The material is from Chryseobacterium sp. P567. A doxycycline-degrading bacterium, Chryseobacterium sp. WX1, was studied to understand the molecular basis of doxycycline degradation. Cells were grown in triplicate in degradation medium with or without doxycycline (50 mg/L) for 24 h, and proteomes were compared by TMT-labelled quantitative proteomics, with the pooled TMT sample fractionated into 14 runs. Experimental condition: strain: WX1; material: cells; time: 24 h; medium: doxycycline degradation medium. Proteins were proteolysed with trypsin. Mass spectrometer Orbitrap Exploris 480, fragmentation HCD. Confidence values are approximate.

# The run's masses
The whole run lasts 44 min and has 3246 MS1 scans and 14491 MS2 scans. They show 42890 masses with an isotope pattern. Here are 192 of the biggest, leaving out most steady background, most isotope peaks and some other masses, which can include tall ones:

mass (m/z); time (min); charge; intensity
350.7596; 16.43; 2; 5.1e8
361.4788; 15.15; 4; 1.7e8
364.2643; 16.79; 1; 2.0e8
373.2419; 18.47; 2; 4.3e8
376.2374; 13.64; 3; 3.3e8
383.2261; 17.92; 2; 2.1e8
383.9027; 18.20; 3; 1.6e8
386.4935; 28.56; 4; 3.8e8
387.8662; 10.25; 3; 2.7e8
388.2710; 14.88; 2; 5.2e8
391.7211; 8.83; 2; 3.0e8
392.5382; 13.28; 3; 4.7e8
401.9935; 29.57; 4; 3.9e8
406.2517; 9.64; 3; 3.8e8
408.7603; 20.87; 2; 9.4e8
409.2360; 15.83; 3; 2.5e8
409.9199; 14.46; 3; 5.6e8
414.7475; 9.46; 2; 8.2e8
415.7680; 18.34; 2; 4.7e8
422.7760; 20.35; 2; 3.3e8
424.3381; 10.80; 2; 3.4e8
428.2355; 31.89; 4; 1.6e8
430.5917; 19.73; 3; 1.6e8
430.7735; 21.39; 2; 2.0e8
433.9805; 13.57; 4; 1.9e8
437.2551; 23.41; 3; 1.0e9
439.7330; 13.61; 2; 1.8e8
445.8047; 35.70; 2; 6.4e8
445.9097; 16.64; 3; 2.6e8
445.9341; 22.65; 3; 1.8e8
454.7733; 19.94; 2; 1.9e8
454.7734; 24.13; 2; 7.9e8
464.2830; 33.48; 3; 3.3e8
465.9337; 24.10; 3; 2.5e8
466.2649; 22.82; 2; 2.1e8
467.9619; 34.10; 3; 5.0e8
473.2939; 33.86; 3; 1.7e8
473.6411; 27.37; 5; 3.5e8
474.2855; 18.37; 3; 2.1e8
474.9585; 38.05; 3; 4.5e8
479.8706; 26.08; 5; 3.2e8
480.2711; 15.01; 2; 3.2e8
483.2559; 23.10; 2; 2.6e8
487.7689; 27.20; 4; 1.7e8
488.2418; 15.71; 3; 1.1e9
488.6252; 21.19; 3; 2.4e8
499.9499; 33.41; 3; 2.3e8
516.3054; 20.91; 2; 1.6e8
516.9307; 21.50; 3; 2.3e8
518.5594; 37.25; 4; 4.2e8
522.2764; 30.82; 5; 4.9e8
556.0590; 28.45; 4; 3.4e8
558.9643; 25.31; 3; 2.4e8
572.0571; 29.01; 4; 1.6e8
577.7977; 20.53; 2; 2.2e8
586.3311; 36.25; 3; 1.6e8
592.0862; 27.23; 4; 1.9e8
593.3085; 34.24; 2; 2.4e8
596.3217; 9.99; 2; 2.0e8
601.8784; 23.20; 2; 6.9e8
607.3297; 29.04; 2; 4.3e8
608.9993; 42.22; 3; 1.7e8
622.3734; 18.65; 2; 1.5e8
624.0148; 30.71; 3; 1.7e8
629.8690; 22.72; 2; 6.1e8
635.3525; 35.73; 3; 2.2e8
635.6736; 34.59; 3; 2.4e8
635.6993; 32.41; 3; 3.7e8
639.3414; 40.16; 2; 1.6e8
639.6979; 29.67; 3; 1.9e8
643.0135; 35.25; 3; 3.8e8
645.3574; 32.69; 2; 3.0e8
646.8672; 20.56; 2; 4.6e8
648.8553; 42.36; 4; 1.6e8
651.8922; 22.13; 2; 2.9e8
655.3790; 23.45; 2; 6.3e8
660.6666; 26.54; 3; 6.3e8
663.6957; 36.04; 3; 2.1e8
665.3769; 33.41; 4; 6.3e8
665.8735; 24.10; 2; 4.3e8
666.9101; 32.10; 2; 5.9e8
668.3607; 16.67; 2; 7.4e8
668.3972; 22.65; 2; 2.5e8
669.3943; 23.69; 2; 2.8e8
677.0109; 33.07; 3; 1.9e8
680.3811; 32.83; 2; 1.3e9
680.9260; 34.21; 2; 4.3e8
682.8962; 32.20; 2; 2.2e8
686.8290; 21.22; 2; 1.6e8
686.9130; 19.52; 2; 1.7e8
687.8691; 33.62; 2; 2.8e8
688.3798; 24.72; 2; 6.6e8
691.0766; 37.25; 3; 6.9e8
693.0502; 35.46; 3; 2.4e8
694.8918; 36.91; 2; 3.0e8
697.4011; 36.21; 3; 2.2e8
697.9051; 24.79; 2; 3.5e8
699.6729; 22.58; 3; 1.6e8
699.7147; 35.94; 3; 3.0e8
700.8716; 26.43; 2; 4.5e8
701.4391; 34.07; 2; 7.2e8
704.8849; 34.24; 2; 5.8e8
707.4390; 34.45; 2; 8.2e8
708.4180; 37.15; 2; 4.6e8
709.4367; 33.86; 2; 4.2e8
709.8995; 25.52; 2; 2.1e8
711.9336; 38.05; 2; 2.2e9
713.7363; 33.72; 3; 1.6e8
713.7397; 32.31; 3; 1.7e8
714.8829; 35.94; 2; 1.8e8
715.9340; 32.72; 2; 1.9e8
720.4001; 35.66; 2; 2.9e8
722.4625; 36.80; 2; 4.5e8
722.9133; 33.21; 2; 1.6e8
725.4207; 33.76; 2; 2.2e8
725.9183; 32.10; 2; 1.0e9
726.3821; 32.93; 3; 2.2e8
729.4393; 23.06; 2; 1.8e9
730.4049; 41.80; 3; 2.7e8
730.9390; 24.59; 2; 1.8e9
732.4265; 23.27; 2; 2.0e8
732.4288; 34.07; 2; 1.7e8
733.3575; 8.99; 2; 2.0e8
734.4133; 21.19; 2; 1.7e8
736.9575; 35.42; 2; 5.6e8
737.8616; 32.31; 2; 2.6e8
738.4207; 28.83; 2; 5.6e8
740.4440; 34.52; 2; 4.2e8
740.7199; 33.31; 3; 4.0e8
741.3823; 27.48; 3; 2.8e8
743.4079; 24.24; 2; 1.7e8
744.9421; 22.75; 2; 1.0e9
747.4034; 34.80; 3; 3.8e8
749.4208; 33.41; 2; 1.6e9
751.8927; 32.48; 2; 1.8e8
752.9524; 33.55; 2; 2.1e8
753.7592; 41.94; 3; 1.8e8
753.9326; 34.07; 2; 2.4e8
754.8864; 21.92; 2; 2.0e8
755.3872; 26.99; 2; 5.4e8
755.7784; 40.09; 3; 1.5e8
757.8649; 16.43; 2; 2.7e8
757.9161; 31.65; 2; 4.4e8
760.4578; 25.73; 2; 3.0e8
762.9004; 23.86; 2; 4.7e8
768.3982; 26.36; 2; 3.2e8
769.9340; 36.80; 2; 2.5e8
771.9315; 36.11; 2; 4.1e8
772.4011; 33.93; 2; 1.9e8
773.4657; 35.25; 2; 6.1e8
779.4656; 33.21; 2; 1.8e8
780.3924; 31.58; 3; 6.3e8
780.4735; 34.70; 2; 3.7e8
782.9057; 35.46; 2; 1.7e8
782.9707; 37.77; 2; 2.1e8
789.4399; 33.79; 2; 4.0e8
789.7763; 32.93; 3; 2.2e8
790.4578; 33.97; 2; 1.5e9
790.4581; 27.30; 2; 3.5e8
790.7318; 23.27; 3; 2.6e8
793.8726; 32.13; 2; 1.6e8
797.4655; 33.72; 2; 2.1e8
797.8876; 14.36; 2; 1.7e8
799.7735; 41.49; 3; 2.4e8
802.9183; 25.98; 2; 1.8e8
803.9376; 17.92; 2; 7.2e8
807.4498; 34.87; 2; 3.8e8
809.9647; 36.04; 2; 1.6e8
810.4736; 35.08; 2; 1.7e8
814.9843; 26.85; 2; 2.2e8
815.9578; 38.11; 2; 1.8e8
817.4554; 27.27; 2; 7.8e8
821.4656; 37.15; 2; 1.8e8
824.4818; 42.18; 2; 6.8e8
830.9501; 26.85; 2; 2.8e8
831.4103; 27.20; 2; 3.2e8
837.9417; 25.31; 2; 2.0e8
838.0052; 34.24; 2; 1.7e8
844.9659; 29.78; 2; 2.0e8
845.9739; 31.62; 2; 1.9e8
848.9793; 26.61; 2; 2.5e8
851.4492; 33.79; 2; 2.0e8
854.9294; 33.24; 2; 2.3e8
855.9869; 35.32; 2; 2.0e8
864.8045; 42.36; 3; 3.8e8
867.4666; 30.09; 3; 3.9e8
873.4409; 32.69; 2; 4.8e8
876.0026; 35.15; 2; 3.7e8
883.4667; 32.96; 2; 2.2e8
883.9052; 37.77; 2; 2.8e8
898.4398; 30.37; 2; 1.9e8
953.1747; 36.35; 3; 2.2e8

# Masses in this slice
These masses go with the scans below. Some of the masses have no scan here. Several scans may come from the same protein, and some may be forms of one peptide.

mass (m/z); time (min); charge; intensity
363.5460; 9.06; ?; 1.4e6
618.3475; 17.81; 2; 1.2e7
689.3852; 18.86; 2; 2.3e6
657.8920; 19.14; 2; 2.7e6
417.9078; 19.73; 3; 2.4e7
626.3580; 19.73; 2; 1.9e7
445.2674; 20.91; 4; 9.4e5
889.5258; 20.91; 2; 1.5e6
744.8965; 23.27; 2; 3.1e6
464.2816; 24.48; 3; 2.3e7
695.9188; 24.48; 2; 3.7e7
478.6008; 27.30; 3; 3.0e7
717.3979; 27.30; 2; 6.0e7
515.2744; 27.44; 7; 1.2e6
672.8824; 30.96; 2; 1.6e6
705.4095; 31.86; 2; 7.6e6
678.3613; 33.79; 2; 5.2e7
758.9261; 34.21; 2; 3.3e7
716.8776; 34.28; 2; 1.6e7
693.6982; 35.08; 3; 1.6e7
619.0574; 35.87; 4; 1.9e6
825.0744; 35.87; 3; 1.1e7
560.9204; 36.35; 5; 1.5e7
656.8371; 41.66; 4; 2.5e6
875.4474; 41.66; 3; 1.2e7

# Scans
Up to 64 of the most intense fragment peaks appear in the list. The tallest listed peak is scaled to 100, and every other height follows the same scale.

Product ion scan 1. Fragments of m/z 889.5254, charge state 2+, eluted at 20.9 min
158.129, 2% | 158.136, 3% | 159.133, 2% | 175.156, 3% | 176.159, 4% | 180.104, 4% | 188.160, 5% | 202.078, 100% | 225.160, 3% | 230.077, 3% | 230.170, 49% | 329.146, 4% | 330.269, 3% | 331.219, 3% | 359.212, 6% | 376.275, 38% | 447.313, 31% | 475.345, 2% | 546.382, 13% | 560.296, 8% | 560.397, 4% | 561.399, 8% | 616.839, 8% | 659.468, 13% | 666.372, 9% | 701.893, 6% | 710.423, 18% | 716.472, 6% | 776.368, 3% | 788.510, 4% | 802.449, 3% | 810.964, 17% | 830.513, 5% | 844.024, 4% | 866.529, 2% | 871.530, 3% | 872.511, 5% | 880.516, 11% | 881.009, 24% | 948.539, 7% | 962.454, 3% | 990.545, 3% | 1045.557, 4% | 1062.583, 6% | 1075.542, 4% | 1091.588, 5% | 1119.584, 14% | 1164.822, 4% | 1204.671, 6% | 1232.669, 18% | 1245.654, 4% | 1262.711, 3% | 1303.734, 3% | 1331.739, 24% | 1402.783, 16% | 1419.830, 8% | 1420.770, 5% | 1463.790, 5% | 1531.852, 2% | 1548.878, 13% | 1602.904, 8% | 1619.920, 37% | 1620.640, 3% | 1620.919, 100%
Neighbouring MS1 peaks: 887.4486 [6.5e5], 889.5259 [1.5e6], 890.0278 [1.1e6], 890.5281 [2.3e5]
Best match: [TMT6plex]-EK[TMT6plex]NC[Carbamidomethyl]EIVAK[TMT6plex] (0.99)
What each peak is: tag ion 230.170; y1 376.275; y2 447.313; precursor-NH3^2 881.009; b7 1331.739; y8^2 710.423; b6 1232.669; b8 1402.783; b5 1119.584; y3 546.382; y4 659.468; precursor-H2O^2 880.516; b7^2 666.372; b6^2 616.839; b5^2 560.296; y8 1419.830; y6 948.539; y7 1062.583; b8^2 701.893; b2 716.472; b1 359.212; a6 1204.671; a5 1091.588; b3 830.513; y5 788.510; y7-NH3 1045.557; b4 990.545; a1 331.219

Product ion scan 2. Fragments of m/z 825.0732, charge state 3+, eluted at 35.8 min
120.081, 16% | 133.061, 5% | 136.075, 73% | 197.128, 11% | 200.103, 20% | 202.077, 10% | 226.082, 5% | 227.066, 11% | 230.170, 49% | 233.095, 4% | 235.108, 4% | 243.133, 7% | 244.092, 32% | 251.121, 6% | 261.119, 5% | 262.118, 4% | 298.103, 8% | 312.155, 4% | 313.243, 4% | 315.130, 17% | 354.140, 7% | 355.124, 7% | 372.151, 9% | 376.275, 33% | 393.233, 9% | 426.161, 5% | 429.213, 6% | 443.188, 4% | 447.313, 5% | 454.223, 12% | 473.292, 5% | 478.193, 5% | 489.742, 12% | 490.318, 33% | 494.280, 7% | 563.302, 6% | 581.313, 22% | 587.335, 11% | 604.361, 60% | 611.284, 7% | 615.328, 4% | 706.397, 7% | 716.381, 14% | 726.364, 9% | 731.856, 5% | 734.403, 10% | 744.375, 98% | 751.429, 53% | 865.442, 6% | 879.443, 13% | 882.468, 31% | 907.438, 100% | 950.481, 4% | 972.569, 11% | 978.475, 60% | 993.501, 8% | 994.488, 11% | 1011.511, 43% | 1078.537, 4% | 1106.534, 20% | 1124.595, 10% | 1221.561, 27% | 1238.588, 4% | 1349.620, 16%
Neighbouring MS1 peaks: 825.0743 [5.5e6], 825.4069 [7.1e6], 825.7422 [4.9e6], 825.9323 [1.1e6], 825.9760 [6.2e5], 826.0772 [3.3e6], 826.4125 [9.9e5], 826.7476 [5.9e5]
Best match: [TMT6plex]-YTSYYAQDQIEMFNNK[TMT6plex] (0.99)
What each peak is: b5 907.438; b4 744.375; imm Y 136.075; b6 978.475; y3 604.361; y4 751.429; tag ion 230.170; y6 1011.511; y2 490.318; y1 376.275; QD internal 244.092; y5 882.468; b8 1221.561; b3 581.313; b7 1106.534; AQ internal 200.103; AQD internal 315.130; imm F 120.081; b9 1349.620; a4 716.381; a5 879.443; y6-NH3 994.488; y3-NH3 587.335; y7 1124.595; y4-NH3 734.403; b4-H2O 726.364; QDQ internal 372.151; b1 393.233; y6-H2O 993.501; b2 494.280; IE internal 243.133; y5-NH3 865.442; b3-H2O 563.302; YAQD internal 478.193; y2-NH3 473.292; AQDQ internal 443.188; a7 1078.537; FN internal 262.118; YA internal 235.108; a6 950.481

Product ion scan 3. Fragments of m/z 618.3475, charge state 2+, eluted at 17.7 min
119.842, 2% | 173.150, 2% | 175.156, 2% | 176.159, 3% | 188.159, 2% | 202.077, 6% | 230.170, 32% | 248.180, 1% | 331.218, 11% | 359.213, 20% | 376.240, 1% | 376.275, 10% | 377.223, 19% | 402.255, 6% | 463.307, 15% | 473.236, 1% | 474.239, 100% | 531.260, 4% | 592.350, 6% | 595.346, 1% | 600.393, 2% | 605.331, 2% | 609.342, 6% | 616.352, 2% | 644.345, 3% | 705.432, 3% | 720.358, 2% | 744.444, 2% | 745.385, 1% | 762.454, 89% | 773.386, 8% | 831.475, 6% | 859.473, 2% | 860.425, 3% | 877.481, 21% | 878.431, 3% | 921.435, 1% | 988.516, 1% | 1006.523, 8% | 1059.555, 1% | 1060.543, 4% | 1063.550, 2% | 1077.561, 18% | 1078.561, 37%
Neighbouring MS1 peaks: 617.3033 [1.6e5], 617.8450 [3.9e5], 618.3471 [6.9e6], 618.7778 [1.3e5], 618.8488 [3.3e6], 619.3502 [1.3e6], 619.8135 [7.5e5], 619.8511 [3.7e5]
Best match: no peptide assigned

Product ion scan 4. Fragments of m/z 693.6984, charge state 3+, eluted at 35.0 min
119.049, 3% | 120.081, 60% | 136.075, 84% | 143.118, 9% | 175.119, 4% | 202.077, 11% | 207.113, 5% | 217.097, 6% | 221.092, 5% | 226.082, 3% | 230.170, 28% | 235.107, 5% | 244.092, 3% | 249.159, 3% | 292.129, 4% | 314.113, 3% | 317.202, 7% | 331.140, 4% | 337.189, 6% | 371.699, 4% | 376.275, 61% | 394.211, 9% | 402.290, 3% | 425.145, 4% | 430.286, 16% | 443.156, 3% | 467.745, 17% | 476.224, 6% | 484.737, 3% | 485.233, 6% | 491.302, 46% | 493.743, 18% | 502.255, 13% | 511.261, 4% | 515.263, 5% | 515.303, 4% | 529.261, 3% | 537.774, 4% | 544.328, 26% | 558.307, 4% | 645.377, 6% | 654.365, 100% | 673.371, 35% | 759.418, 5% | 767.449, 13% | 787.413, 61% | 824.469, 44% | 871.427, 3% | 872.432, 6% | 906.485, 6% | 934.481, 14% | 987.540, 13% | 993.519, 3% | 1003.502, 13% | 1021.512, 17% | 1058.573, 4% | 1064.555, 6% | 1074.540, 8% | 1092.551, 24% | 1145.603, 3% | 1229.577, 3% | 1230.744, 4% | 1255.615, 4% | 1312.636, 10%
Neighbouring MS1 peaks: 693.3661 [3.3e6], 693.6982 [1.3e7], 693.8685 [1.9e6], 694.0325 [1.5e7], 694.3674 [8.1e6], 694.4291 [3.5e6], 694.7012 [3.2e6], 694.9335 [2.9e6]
Best match: [TMT6plex]-SINENFSAYGIYDK[TMT6plex] (0.99)
What each peak is: y3 654.365; imm Y 136.075; y1 376.275; b5 787.413; imm F 120.081; y2 491.302; y5 824.469; b4 673.371; tag ion 230.170; b3 544.328; b8 1092.551; b7 1021.512; b2 430.286; b6 934.481; y6 987.540; b7-H2O 1003.502; y4 767.449; b10 1312.636; b8-H2O 1074.540; b1 317.202; a6 906.485; FS-H2O internal 217.097; a4 645.377; a8 1064.555; FS-CO internal 207.113; YG internal 221.092; a5 759.418; FS internal 235.107; y7 1058.573; AYG internal 292.129; b9 1255.615; NE-H2O internal 226.082; a7 993.519; y8 1145.603; a2 402.290; NE internal 244.092

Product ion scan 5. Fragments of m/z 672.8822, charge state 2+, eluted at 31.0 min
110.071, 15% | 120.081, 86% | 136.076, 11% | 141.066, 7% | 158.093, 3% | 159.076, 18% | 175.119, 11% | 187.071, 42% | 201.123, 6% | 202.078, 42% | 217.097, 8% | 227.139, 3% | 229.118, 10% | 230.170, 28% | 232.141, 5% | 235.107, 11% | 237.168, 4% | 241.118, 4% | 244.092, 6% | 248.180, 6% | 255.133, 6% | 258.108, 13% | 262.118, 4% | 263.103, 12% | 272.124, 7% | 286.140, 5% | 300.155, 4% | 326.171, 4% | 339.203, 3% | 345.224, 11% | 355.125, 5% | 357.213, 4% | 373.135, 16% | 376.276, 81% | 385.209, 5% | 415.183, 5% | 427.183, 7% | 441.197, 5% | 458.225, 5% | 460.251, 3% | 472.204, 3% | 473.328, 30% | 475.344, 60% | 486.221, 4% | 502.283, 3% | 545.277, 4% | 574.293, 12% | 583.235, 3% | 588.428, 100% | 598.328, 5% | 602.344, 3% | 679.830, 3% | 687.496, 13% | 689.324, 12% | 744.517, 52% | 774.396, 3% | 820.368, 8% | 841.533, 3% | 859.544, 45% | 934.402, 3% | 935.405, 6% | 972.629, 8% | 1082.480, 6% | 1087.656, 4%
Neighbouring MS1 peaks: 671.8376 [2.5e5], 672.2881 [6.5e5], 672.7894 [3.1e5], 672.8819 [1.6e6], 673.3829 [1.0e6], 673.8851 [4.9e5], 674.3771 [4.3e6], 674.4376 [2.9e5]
Best match: GEADLDGVLVK[TMT6plex] (0.99)
What each peak is: y3 588.428; y1 376.276; y2 475.344; y5 744.517; y6 859.544; b2 187.071; tag ion 230.170; a2 159.076; b4 373.135; y4 687.496; b3 258.108; DL internal 229.118; y7 972.629; DGV internal 272.124; DL-CO internal 201.123; LDG internal 286.140; ADLD internal 415.183; LDGV internal 385.209; b4-H2O 355.125; a5 458.225; b5 486.221; y8 1087.656; ADL internal 300.155; y6-H2O 841.533; b6-H2O 583.235

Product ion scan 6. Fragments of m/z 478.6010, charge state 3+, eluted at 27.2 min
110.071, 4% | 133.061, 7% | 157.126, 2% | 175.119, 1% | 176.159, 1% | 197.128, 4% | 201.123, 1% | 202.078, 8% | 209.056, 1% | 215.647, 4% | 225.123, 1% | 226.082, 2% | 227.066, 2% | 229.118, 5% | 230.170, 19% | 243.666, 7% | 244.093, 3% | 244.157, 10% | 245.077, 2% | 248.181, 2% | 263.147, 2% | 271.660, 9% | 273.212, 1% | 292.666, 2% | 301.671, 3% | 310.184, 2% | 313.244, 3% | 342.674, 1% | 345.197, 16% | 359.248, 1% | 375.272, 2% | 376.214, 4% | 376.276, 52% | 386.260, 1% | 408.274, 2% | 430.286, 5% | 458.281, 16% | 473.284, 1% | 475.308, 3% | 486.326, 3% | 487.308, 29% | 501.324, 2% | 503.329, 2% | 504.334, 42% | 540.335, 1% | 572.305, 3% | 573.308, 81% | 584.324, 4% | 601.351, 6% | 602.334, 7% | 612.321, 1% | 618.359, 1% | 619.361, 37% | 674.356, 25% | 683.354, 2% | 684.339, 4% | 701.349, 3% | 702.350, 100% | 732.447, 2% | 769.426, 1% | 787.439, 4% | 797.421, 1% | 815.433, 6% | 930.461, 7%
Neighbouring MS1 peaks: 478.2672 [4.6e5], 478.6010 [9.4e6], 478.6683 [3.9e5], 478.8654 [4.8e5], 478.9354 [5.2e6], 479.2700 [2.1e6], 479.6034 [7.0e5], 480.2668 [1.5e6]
Best match: [TMT6plex]-DIDELDQK[TMT6plex] (0.99)
What each peak is: b4 702.350; b3 573.308; y1 376.276; y2 504.334; y3 619.361; y2-NH3 487.308; a4 674.356; tag ion 230.170; b2 458.281; b1 345.197; y2-NH3^2 244.157; y3-NH3 602.334; b6 930.461; y3-H2O 601.351; b5 815.433; a2 430.286; ID internal 229.118; b4-H2O 684.339; a5 787.439; y3-NH3^2 301.671; DQ internal 244.093; y2-H2O 486.326; DE internal 245.077; y4 732.447; DE-H2O internal 227.066; y3^2 310.184; ID-CO internal 201.123; y1-NH3 359.248; b5-H2O 797.421

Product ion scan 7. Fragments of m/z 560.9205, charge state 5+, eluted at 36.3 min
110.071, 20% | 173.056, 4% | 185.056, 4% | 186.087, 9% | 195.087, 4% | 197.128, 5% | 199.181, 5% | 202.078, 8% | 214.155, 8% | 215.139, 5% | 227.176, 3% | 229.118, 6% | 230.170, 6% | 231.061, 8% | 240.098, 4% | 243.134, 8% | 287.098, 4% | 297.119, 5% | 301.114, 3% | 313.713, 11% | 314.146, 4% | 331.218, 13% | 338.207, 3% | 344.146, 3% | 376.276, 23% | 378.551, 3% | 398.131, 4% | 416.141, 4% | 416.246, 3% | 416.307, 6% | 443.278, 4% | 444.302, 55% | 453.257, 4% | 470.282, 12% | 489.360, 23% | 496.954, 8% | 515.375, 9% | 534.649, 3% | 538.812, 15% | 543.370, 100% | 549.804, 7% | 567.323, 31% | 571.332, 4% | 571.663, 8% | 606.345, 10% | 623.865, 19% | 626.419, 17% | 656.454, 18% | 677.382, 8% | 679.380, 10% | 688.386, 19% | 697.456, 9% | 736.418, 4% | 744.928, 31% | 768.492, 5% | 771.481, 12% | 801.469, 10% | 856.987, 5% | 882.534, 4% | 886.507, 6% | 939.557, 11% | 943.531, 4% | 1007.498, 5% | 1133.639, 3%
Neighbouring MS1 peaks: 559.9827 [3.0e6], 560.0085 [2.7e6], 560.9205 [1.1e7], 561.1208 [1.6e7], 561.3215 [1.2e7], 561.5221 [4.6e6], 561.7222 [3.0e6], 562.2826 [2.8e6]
Best match: [TMT6plex]-TLVIDDGQQILEIGHGNAAHLK[TMT6plex] (0.99)
What each peak is: b3 543.370; b2 444.302; y9^2 567.323; y12^2 744.928; y1 376.276; y2 489.360; imm H 110.071; y10^2 623.865; y11^2 688.386; b4 656.454; y3 626.419; y8^2 538.812; b1 331.218; b5 771.481; y7^2 470.282; y7 939.557; y3^2 313.713; y11-H2O^2 679.380; y13^2 801.469; y4 697.456; GQ internal 186.087; a3 515.375; DD internal 231.061; y12^3 496.954; LE internal 243.134; ID internal 229.118; a2 416.307; b6 886.507; tag ion 230.170; y5 768.492; IL-CO internal 199.181; LE-CO internal 215.139; y14-NH3^2 856.987; y6 882.534; b7 943.531; GH internal 195.087; y12-NH3^2 736.418; DDGQ internal 416.141; DG internal 173.056; GQQ internal 314.146; y9 1133.639; IL internal 227.176; IDD internal 344.146; y9^3 378.551; y13^3 534.649; y10^3 416.246; DGQ internal 301.114

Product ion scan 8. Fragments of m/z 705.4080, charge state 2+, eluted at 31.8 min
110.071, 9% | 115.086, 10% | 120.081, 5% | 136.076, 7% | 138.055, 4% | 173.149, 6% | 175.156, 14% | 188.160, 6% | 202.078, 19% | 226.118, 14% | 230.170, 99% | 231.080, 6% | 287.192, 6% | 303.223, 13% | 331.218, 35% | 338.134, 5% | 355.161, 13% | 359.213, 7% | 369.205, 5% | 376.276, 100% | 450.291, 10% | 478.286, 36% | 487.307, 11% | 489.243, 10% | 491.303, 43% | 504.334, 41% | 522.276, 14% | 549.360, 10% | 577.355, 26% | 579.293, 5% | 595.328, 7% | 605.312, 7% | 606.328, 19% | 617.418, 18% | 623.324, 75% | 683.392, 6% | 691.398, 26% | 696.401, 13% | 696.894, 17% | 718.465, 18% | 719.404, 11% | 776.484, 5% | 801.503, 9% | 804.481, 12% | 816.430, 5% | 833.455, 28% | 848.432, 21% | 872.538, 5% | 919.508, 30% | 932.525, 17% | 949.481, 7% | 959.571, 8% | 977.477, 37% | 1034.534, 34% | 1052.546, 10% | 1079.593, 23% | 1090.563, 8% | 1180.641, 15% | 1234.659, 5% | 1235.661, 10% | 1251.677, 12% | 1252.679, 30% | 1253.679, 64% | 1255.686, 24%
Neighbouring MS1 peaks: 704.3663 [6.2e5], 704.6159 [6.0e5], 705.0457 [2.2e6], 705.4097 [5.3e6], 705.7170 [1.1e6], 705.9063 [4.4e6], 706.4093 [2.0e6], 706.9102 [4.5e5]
Best match: [TMT6plex]-TFVNLDDK[TMT6plex] (0.99)
What each peak is: y1 376.276; tag ion 230.170; y2 491.303; b2 478.286; b1 331.218; b7 1034.534; b6 919.508; y5 833.455; b3 577.355; b4 691.398; y7 1079.593; y3 606.328; y6 932.525; precursor-NH3^2 696.894; precursor-H2O^2 696.401; a1 303.223; b5 804.481; a2 450.291; a3 549.360; imm F 120.081; y5-NH3 816.430; a5 776.484

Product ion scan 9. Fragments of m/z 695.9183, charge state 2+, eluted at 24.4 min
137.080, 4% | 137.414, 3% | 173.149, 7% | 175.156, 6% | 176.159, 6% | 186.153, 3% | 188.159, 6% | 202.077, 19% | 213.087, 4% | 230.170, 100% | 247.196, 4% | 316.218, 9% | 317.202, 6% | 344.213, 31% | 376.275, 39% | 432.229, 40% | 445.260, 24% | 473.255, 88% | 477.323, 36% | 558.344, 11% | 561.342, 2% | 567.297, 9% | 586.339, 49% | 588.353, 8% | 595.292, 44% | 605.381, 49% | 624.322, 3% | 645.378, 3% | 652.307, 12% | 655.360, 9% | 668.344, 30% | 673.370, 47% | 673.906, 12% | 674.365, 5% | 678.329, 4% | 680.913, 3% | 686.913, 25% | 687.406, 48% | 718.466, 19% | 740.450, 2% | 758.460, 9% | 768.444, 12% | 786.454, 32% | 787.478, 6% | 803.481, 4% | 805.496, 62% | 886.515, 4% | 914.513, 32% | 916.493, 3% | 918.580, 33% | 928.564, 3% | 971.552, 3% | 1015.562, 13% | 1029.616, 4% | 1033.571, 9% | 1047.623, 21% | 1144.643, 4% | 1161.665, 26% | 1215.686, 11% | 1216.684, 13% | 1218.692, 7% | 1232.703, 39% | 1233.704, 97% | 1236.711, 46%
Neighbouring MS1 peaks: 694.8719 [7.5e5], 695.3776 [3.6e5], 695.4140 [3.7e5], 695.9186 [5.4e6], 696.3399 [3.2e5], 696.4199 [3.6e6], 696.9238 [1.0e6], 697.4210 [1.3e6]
Best match: [TMT6plex]-NEISIQTK[TMT6plex] (0.99)
What each peak is: tag ion 230.170; b2 473.255; y5 805.496; b3 586.339; y3 605.381; precursor-NH3^2 687.406; b4 673.370; y1 376.275; y2 477.323; y6 918.580; b6 914.513; b5 786.454; b1 344.213; precursor-H2O^2 686.913; a2 445.260; y7 1047.623; y4 718.466; b7 1015.562; b5-H2O 768.444; a3 558.344; a5 758.460; a1 316.218; b4-H2O 655.360; y3-NH3 588.353; a6 886.515; y7-H2O 1029.616; a4 645.378

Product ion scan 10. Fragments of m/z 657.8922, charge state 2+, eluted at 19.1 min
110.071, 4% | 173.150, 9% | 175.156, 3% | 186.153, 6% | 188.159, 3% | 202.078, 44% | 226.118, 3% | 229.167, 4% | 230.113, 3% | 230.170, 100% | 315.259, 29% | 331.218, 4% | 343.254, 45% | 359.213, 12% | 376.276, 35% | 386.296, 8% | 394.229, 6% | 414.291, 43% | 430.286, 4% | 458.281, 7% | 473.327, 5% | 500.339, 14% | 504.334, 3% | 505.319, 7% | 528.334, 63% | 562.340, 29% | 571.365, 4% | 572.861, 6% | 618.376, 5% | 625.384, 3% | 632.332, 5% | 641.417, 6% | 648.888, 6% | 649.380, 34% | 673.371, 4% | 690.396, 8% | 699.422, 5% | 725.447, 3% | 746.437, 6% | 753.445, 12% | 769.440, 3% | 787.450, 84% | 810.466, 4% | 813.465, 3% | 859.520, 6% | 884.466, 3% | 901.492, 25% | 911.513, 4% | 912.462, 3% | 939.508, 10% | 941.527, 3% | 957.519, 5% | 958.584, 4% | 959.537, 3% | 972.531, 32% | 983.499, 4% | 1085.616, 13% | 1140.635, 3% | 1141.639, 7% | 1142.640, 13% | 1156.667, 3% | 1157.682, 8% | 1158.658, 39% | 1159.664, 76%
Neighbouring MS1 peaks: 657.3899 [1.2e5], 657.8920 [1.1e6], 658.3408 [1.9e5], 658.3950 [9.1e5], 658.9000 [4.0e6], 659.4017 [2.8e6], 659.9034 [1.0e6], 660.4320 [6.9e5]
Best match: [TMT6plex]-LANPQGEK[TMT6plex] (0.99)
What each peak is: tag ion 230.170; y5 787.450; b3 528.334; b1 343.254; b2 414.291; y1 376.276; precursor-NH3^2 649.380; y7 972.531; y3 562.340; a1 315.259; y6 901.492; a3 500.339; b5 753.445; b7 939.508; y4 690.396; a2 386.296; y2 505.319; precursor-H2O^2 648.888; y5^2 394.229; a7 911.513; y4-NH3 673.371; b6 810.466; b4 625.384; y5-H2O 769.440; a5 725.447; y6-NH3 884.466; PQ internal 226.118

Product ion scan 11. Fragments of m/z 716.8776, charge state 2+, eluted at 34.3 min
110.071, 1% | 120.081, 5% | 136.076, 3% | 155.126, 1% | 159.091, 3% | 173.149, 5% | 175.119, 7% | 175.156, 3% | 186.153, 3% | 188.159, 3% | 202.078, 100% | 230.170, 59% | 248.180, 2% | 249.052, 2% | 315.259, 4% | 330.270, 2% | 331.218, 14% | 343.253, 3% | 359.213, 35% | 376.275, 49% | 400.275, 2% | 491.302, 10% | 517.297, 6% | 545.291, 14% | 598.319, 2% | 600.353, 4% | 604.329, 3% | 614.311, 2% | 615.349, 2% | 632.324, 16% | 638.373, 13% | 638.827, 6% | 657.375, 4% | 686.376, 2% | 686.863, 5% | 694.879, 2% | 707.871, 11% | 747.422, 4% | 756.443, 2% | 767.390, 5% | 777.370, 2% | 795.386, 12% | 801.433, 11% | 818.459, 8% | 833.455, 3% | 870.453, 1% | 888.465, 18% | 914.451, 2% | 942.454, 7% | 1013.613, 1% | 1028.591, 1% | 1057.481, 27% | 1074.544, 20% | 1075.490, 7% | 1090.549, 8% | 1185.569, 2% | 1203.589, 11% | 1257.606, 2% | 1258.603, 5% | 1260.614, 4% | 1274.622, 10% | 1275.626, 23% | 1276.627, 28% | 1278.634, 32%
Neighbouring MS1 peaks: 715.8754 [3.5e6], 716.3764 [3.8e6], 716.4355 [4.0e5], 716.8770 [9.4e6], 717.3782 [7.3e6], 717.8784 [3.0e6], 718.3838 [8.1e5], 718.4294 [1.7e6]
Best match: [TMT6plex]-EWSYFDK[TMT6plex] (0.99)
What each peak is: tag ion 230.170; y1 376.275; b1 359.213; b6 1057.481; y6 1074.544; y5 888.465; b3 632.324; a1 331.218; b2 545.291; y3 638.373; b4 795.386; precursor-H2O^2 707.871; y4 801.433; y2 491.302; b5 942.454; a2 517.297; a4 767.390; imm F 120.081; a3 604.329; imm Y 136.076; imm W 159.091; b3-H2O 614.311; b4-H2O 777.370; y5-H2O 870.453

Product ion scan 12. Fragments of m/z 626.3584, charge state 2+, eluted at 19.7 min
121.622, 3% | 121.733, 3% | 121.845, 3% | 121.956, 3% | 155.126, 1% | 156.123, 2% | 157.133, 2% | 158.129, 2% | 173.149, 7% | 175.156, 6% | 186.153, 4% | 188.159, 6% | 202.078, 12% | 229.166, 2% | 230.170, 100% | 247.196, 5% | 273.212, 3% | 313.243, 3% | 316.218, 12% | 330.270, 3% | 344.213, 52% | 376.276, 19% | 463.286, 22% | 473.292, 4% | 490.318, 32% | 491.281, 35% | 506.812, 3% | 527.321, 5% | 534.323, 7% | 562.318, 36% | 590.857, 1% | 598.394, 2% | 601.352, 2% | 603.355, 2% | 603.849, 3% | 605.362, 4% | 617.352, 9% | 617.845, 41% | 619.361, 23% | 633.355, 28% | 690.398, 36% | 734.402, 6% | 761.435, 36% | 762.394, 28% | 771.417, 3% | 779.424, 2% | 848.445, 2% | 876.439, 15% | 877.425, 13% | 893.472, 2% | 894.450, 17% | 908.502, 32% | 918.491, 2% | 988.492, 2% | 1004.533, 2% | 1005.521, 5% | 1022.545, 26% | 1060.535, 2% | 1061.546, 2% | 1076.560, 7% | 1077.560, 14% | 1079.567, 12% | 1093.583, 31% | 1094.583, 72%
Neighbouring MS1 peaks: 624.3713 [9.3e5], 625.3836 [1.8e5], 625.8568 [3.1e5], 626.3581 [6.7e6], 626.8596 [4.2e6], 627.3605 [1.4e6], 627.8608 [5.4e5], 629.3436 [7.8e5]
Best match: [TMT6plex]-NFAAENK[TMT6plex] (0.99)
What each peak is: tag ion 230.170; b1 344.213; precursor-NH3^2 617.845; y4 690.398; b3 562.318; y5 761.435; b2 491.281; y2 490.318; y6 908.502; b4 633.355; b5 762.394; y3 619.361; a2 463.286; y1 376.276; b6 876.439; a1 316.218; precursor-H2O^2 617.352; a3 534.323; a5 734.402; y2-NH3 473.292; a4 605.362; y3-H2O 601.352; a6 848.445

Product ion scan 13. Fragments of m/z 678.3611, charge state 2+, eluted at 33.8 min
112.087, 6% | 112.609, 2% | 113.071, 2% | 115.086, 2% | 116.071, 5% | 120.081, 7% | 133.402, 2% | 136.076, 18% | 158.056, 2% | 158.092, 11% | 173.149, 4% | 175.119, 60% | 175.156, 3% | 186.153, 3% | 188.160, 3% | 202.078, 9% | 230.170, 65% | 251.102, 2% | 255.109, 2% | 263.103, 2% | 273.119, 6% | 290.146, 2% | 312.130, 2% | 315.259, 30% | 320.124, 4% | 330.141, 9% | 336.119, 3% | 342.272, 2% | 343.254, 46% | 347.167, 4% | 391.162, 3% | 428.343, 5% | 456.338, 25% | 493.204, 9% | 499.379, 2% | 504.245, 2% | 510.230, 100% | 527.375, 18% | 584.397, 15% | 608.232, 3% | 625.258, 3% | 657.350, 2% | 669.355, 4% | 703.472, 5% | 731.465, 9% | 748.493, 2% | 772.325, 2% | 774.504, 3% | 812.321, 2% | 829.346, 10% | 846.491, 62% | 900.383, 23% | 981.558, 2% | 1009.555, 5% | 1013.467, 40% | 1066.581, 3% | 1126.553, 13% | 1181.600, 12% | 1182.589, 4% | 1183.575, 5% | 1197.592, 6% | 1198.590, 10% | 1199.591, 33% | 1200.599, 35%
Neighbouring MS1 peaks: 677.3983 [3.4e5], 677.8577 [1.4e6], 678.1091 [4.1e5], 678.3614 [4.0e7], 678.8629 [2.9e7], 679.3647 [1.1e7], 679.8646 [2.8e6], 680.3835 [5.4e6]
Best match: [TMT6plex]-IIAGFDYGDR (0.99)
What each peak is: y4 510.230; tag ion 230.170; b6 846.491; y1 175.119; b1 343.254; y9 1013.467; a1 315.259; b2 456.338; y8 900.383; b3 527.375; imm Y 136.076; b4 584.397; b9 1181.600; y1-NH3 158.092; y7 829.346; y3-NH3 330.141; b5 731.465; y4-NH3 493.204; imm F 120.081; y2-NH3 273.119; imm R-NH3 112.087; a5 703.472; a2 428.343; b7 1009.555; GFD internal 320.124; y3 347.167; precursor-H2O^2 669.355; AGFD internal 391.162; b8 1066.581; y5-NH3 608.232; DYG internal 336.119; y5 625.258; a7 981.558; FD internal 263.103; y2 290.146; y6 772.325; a3 499.379; y7-NH3 812.321

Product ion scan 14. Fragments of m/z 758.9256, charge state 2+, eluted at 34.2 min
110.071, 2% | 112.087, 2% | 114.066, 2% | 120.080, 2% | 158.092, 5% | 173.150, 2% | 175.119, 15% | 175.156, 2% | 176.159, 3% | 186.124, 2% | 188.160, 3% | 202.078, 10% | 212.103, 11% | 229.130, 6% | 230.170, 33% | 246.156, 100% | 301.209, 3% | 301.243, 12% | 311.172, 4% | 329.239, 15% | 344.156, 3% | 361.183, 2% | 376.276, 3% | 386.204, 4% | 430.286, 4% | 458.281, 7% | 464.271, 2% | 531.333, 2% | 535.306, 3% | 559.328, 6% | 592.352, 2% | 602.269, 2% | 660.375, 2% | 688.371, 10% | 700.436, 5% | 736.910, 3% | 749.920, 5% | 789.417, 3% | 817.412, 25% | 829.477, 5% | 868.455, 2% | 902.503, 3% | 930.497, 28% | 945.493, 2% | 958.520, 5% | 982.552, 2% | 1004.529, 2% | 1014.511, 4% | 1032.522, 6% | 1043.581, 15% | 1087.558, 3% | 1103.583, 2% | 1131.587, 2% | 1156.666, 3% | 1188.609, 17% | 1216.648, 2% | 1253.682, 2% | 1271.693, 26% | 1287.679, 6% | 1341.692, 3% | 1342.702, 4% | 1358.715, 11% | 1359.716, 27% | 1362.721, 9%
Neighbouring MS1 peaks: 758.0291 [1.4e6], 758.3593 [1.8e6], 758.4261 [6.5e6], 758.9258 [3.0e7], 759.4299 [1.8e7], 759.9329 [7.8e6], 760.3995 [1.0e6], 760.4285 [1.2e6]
Best match: [TMT6plex]-AYALFESEK[TMT6plex] selected as M+1 (0.50); else anything else (0.50)
What each peak is: tag ion 230.170; precursor-NH3^2 749.920; b1 301.209; b3 535.306; y1 376.276; b2 464.271; imm F 120.080; y3 592.352; y5 868.455

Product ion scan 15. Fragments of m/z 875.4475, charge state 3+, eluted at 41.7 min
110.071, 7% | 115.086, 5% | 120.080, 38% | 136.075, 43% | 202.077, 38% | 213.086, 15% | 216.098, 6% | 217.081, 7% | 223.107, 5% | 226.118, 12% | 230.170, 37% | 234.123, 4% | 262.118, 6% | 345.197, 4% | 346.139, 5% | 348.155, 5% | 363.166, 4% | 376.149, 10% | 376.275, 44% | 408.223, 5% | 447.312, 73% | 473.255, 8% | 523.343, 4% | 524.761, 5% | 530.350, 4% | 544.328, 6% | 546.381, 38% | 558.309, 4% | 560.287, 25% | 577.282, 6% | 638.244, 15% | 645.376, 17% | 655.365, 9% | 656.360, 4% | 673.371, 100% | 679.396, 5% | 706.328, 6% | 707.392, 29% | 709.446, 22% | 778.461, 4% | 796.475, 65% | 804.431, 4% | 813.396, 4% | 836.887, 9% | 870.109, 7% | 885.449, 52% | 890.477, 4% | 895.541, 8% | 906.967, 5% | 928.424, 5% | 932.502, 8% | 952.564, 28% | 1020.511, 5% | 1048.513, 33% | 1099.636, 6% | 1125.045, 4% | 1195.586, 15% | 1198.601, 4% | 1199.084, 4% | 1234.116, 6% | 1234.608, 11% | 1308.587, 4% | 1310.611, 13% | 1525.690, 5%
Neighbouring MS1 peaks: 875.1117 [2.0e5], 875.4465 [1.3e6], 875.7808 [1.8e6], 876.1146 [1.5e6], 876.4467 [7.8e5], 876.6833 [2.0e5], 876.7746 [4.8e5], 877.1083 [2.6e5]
Best match: [TMT6plex]-DQSLPDYFDTNFGVSYVAK[TMT6plex] (0.99)
What each peak is: b4 673.371; y2 447.312; y5 796.475; b6 885.449; y1 376.275; imm Y 136.075; imm F 120.080; y3 546.381; tag ion 230.170; b7 1048.513; y7 952.564; b3 560.287; y4 709.446; a4 645.376; PDYFD internal 638.244; b8 1195.586; PD internal 213.086; b9 1310.611; PDY internal 376.149; b4-H2O 655.365; y6 895.541; b2 473.255; DT internal 217.081; QS internal 216.098; y8 1099.636; NF internal 262.118; a7 1020.511; b11 1525.690; b1 345.197; TNF internal 363.166; NF-CO internal 234.123; y5-H2O 778.461

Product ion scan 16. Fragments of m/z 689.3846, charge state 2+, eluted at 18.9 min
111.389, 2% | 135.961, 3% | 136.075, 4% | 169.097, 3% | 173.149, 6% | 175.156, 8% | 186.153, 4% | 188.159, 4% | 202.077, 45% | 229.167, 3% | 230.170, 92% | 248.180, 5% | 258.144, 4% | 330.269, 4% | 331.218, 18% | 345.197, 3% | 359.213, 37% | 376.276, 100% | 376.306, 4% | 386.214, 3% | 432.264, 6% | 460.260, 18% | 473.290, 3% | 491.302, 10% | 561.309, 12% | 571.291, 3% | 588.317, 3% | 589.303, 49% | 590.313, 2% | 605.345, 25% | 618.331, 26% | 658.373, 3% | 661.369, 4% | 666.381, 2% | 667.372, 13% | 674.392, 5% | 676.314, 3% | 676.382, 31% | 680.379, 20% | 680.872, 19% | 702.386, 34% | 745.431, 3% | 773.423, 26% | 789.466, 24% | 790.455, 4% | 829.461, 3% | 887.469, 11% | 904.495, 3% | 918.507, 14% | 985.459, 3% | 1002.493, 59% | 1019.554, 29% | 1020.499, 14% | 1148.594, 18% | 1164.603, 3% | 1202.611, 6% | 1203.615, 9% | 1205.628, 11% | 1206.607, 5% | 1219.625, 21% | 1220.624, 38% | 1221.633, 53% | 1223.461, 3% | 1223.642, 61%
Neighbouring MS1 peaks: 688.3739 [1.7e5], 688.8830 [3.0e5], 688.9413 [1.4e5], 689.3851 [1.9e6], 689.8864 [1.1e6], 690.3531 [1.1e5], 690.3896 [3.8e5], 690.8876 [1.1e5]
Best match: [TMT6plex]-ETELANDK[TMT6plex] (0.99)
What each peak is: y1 376.276; tag ion 230.170; b7 1002.493; b3 589.303; b1 359.213; b4 702.386; y4 676.382; y7 1019.554; b5 773.423; y3 605.345; y5 789.466; precursor-H2O^2 680.379; precursor-NH3^2 680.872; a1 331.218; b2 460.260; y6 918.507; a3 561.309; b6 887.469; y2 491.302; a2 432.264; a4 674.392; y4-H2O 658.373; y2-H2O 473.290; b3-H2O 571.291; b7-NH3 985.459; y3-NH3 588.317; a5 745.431

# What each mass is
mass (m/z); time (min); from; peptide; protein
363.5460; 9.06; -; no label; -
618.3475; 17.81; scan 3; no label; -
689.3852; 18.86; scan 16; [TMT6plex]-ETELANDK[TMT6plex]; Toxin-antitoxin system YwqK family antitoxin (A0A411DRZ7)
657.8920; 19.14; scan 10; [TMT6plex]-LANPQGEK[TMT6plex]; Class I SAM-dependent methyltransferase (A0A411DLR3)
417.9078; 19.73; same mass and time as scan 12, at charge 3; [TMT6plex]-NFAAENK[TMT6plex]; TlpA family protein disulfide reductase (A0A411DTH9)
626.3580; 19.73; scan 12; [TMT6plex]-NFAAENK[TMT6plex]; TlpA family protein disulfide reductase (A0A411DTH9)
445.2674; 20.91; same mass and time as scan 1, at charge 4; [TMT6plex]-EK[TMT6plex]NC[Carbamidomethyl]EIVAK[TMT6plex]; rpsF
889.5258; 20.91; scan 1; [TMT6plex]-EK[TMT6plex]NC[Carbamidomethyl]EIVAK[TMT6plex]; rpsF
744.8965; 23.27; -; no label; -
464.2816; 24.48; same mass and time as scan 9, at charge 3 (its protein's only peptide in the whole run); [TMT6plex]-NEISIQTK[TMT6plex]; PspC domain-containing protein (A0AAD0YTD3) (rests on one peptide)
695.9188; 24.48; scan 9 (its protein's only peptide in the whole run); [TMT6plex]-NEISIQTK[TMT6plex]; PspC domain-containing protein (A0AAD0YTD3) (rests on one peptide)
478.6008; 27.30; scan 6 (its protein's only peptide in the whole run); [TMT6plex]-DIDELDQK[TMT6plex]; DUF4199 domain-containing protein (A0AAD0YY83) (rests on one peptide)
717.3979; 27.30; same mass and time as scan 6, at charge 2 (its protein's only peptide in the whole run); [TMT6plex]-DIDELDQK[TMT6plex]; DUF4199 domain-containing protein (A0AAD0YY83) (rests on one peptide)
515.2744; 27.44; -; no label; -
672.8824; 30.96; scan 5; GEADLDGVLVK[TMT6plex]; TonB-dependent siderophore receptor (A0A411DSC4)
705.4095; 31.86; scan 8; [TMT6plex]-TFVNLDDK[TMT6plex]; TlpA family protein disulfide reductase (A0A411DTH9)
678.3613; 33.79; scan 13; [TMT6plex]-IIAGFDYGDR; TonB-dependent siderophore receptor (A0A411DSC4)
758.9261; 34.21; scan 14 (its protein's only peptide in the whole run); [TMT6plex]-AYALFESEK[TMT6plex] selected as M+1 (only a guess); Tetratricopeptide repeat protein (A0A411DS80), if the peptide is right (rests on one peptide)
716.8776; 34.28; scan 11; [TMT6plex]-EWSYFDK[TMT6plex]; Toxin-antitoxin system YwqK family antitoxin (A0A411DRZ7)
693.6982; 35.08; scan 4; [TMT6plex]-SINENFSAYGIYDK[TMT6plex]; TonB-dependent siderophore receptor (A0A411DSC4)
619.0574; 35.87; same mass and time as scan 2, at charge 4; [TMT6plex]-YTSYYAQDQIEMFNNK[TMT6plex]; TonB-dependent siderophore receptor (A0A411DSC4)
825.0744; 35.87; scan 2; [TMT6plex]-YTSYYAQDQIEMFNNK[TMT6plex]; TonB-dependent siderophore receptor (A0A411DSC4)
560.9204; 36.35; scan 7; [TMT6plex]-TLVIDDGQQILEIGHGNAAHLK[TMT6plex]; Class I SAM-dependent methyltransferase (A0A411DLR3)
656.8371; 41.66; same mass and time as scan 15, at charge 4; [TMT6plex]-DQSLPDYFDTNFGVSYVAK[TMT6plex]; TonB-dependent siderophore receptor (A0A411DSC4)
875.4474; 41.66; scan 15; [TMT6plex]-DQSLPDYFDTNFGVSYVAK[TMT6plex]; TonB-dependent siderophore receptor (A0A411DSC4)

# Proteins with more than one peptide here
- Scans 2, 4, 5, 13 and 15: 5 peptides of TonB-dependent siderophore receptor (EU348_19685, A0A411DSC4, Chryseobacterium indologenes). These scans cover residues 184-194, 360-369, 421-436, 480-493 and 655-673 of its 718 residues.
- Scans 7 and 10: 2 peptides of Class I SAM-dependent methyltransferase (EU348_08905, A0A411DLR3, Chryseobacterium indologenes). These scans cover residues 13-20 and 42-63 of its 216 residues.
- Scans 8 and 12: 2 peptides of TlpA family protein disulfide reductase (EU348_21990, A0A411DTH9, Chryseobacterium indologenes). These scans cover residues 102-109 and 118-124 of its 186 residues.
- Scans 11 and 16: 2 peptides of Toxin-antitoxin system YwqK family antitoxin (EU348_18820, A0A411DRZ7, Chryseobacterium indologenes). These scans cover residues 79-85 and 170-177 of its 206 residues.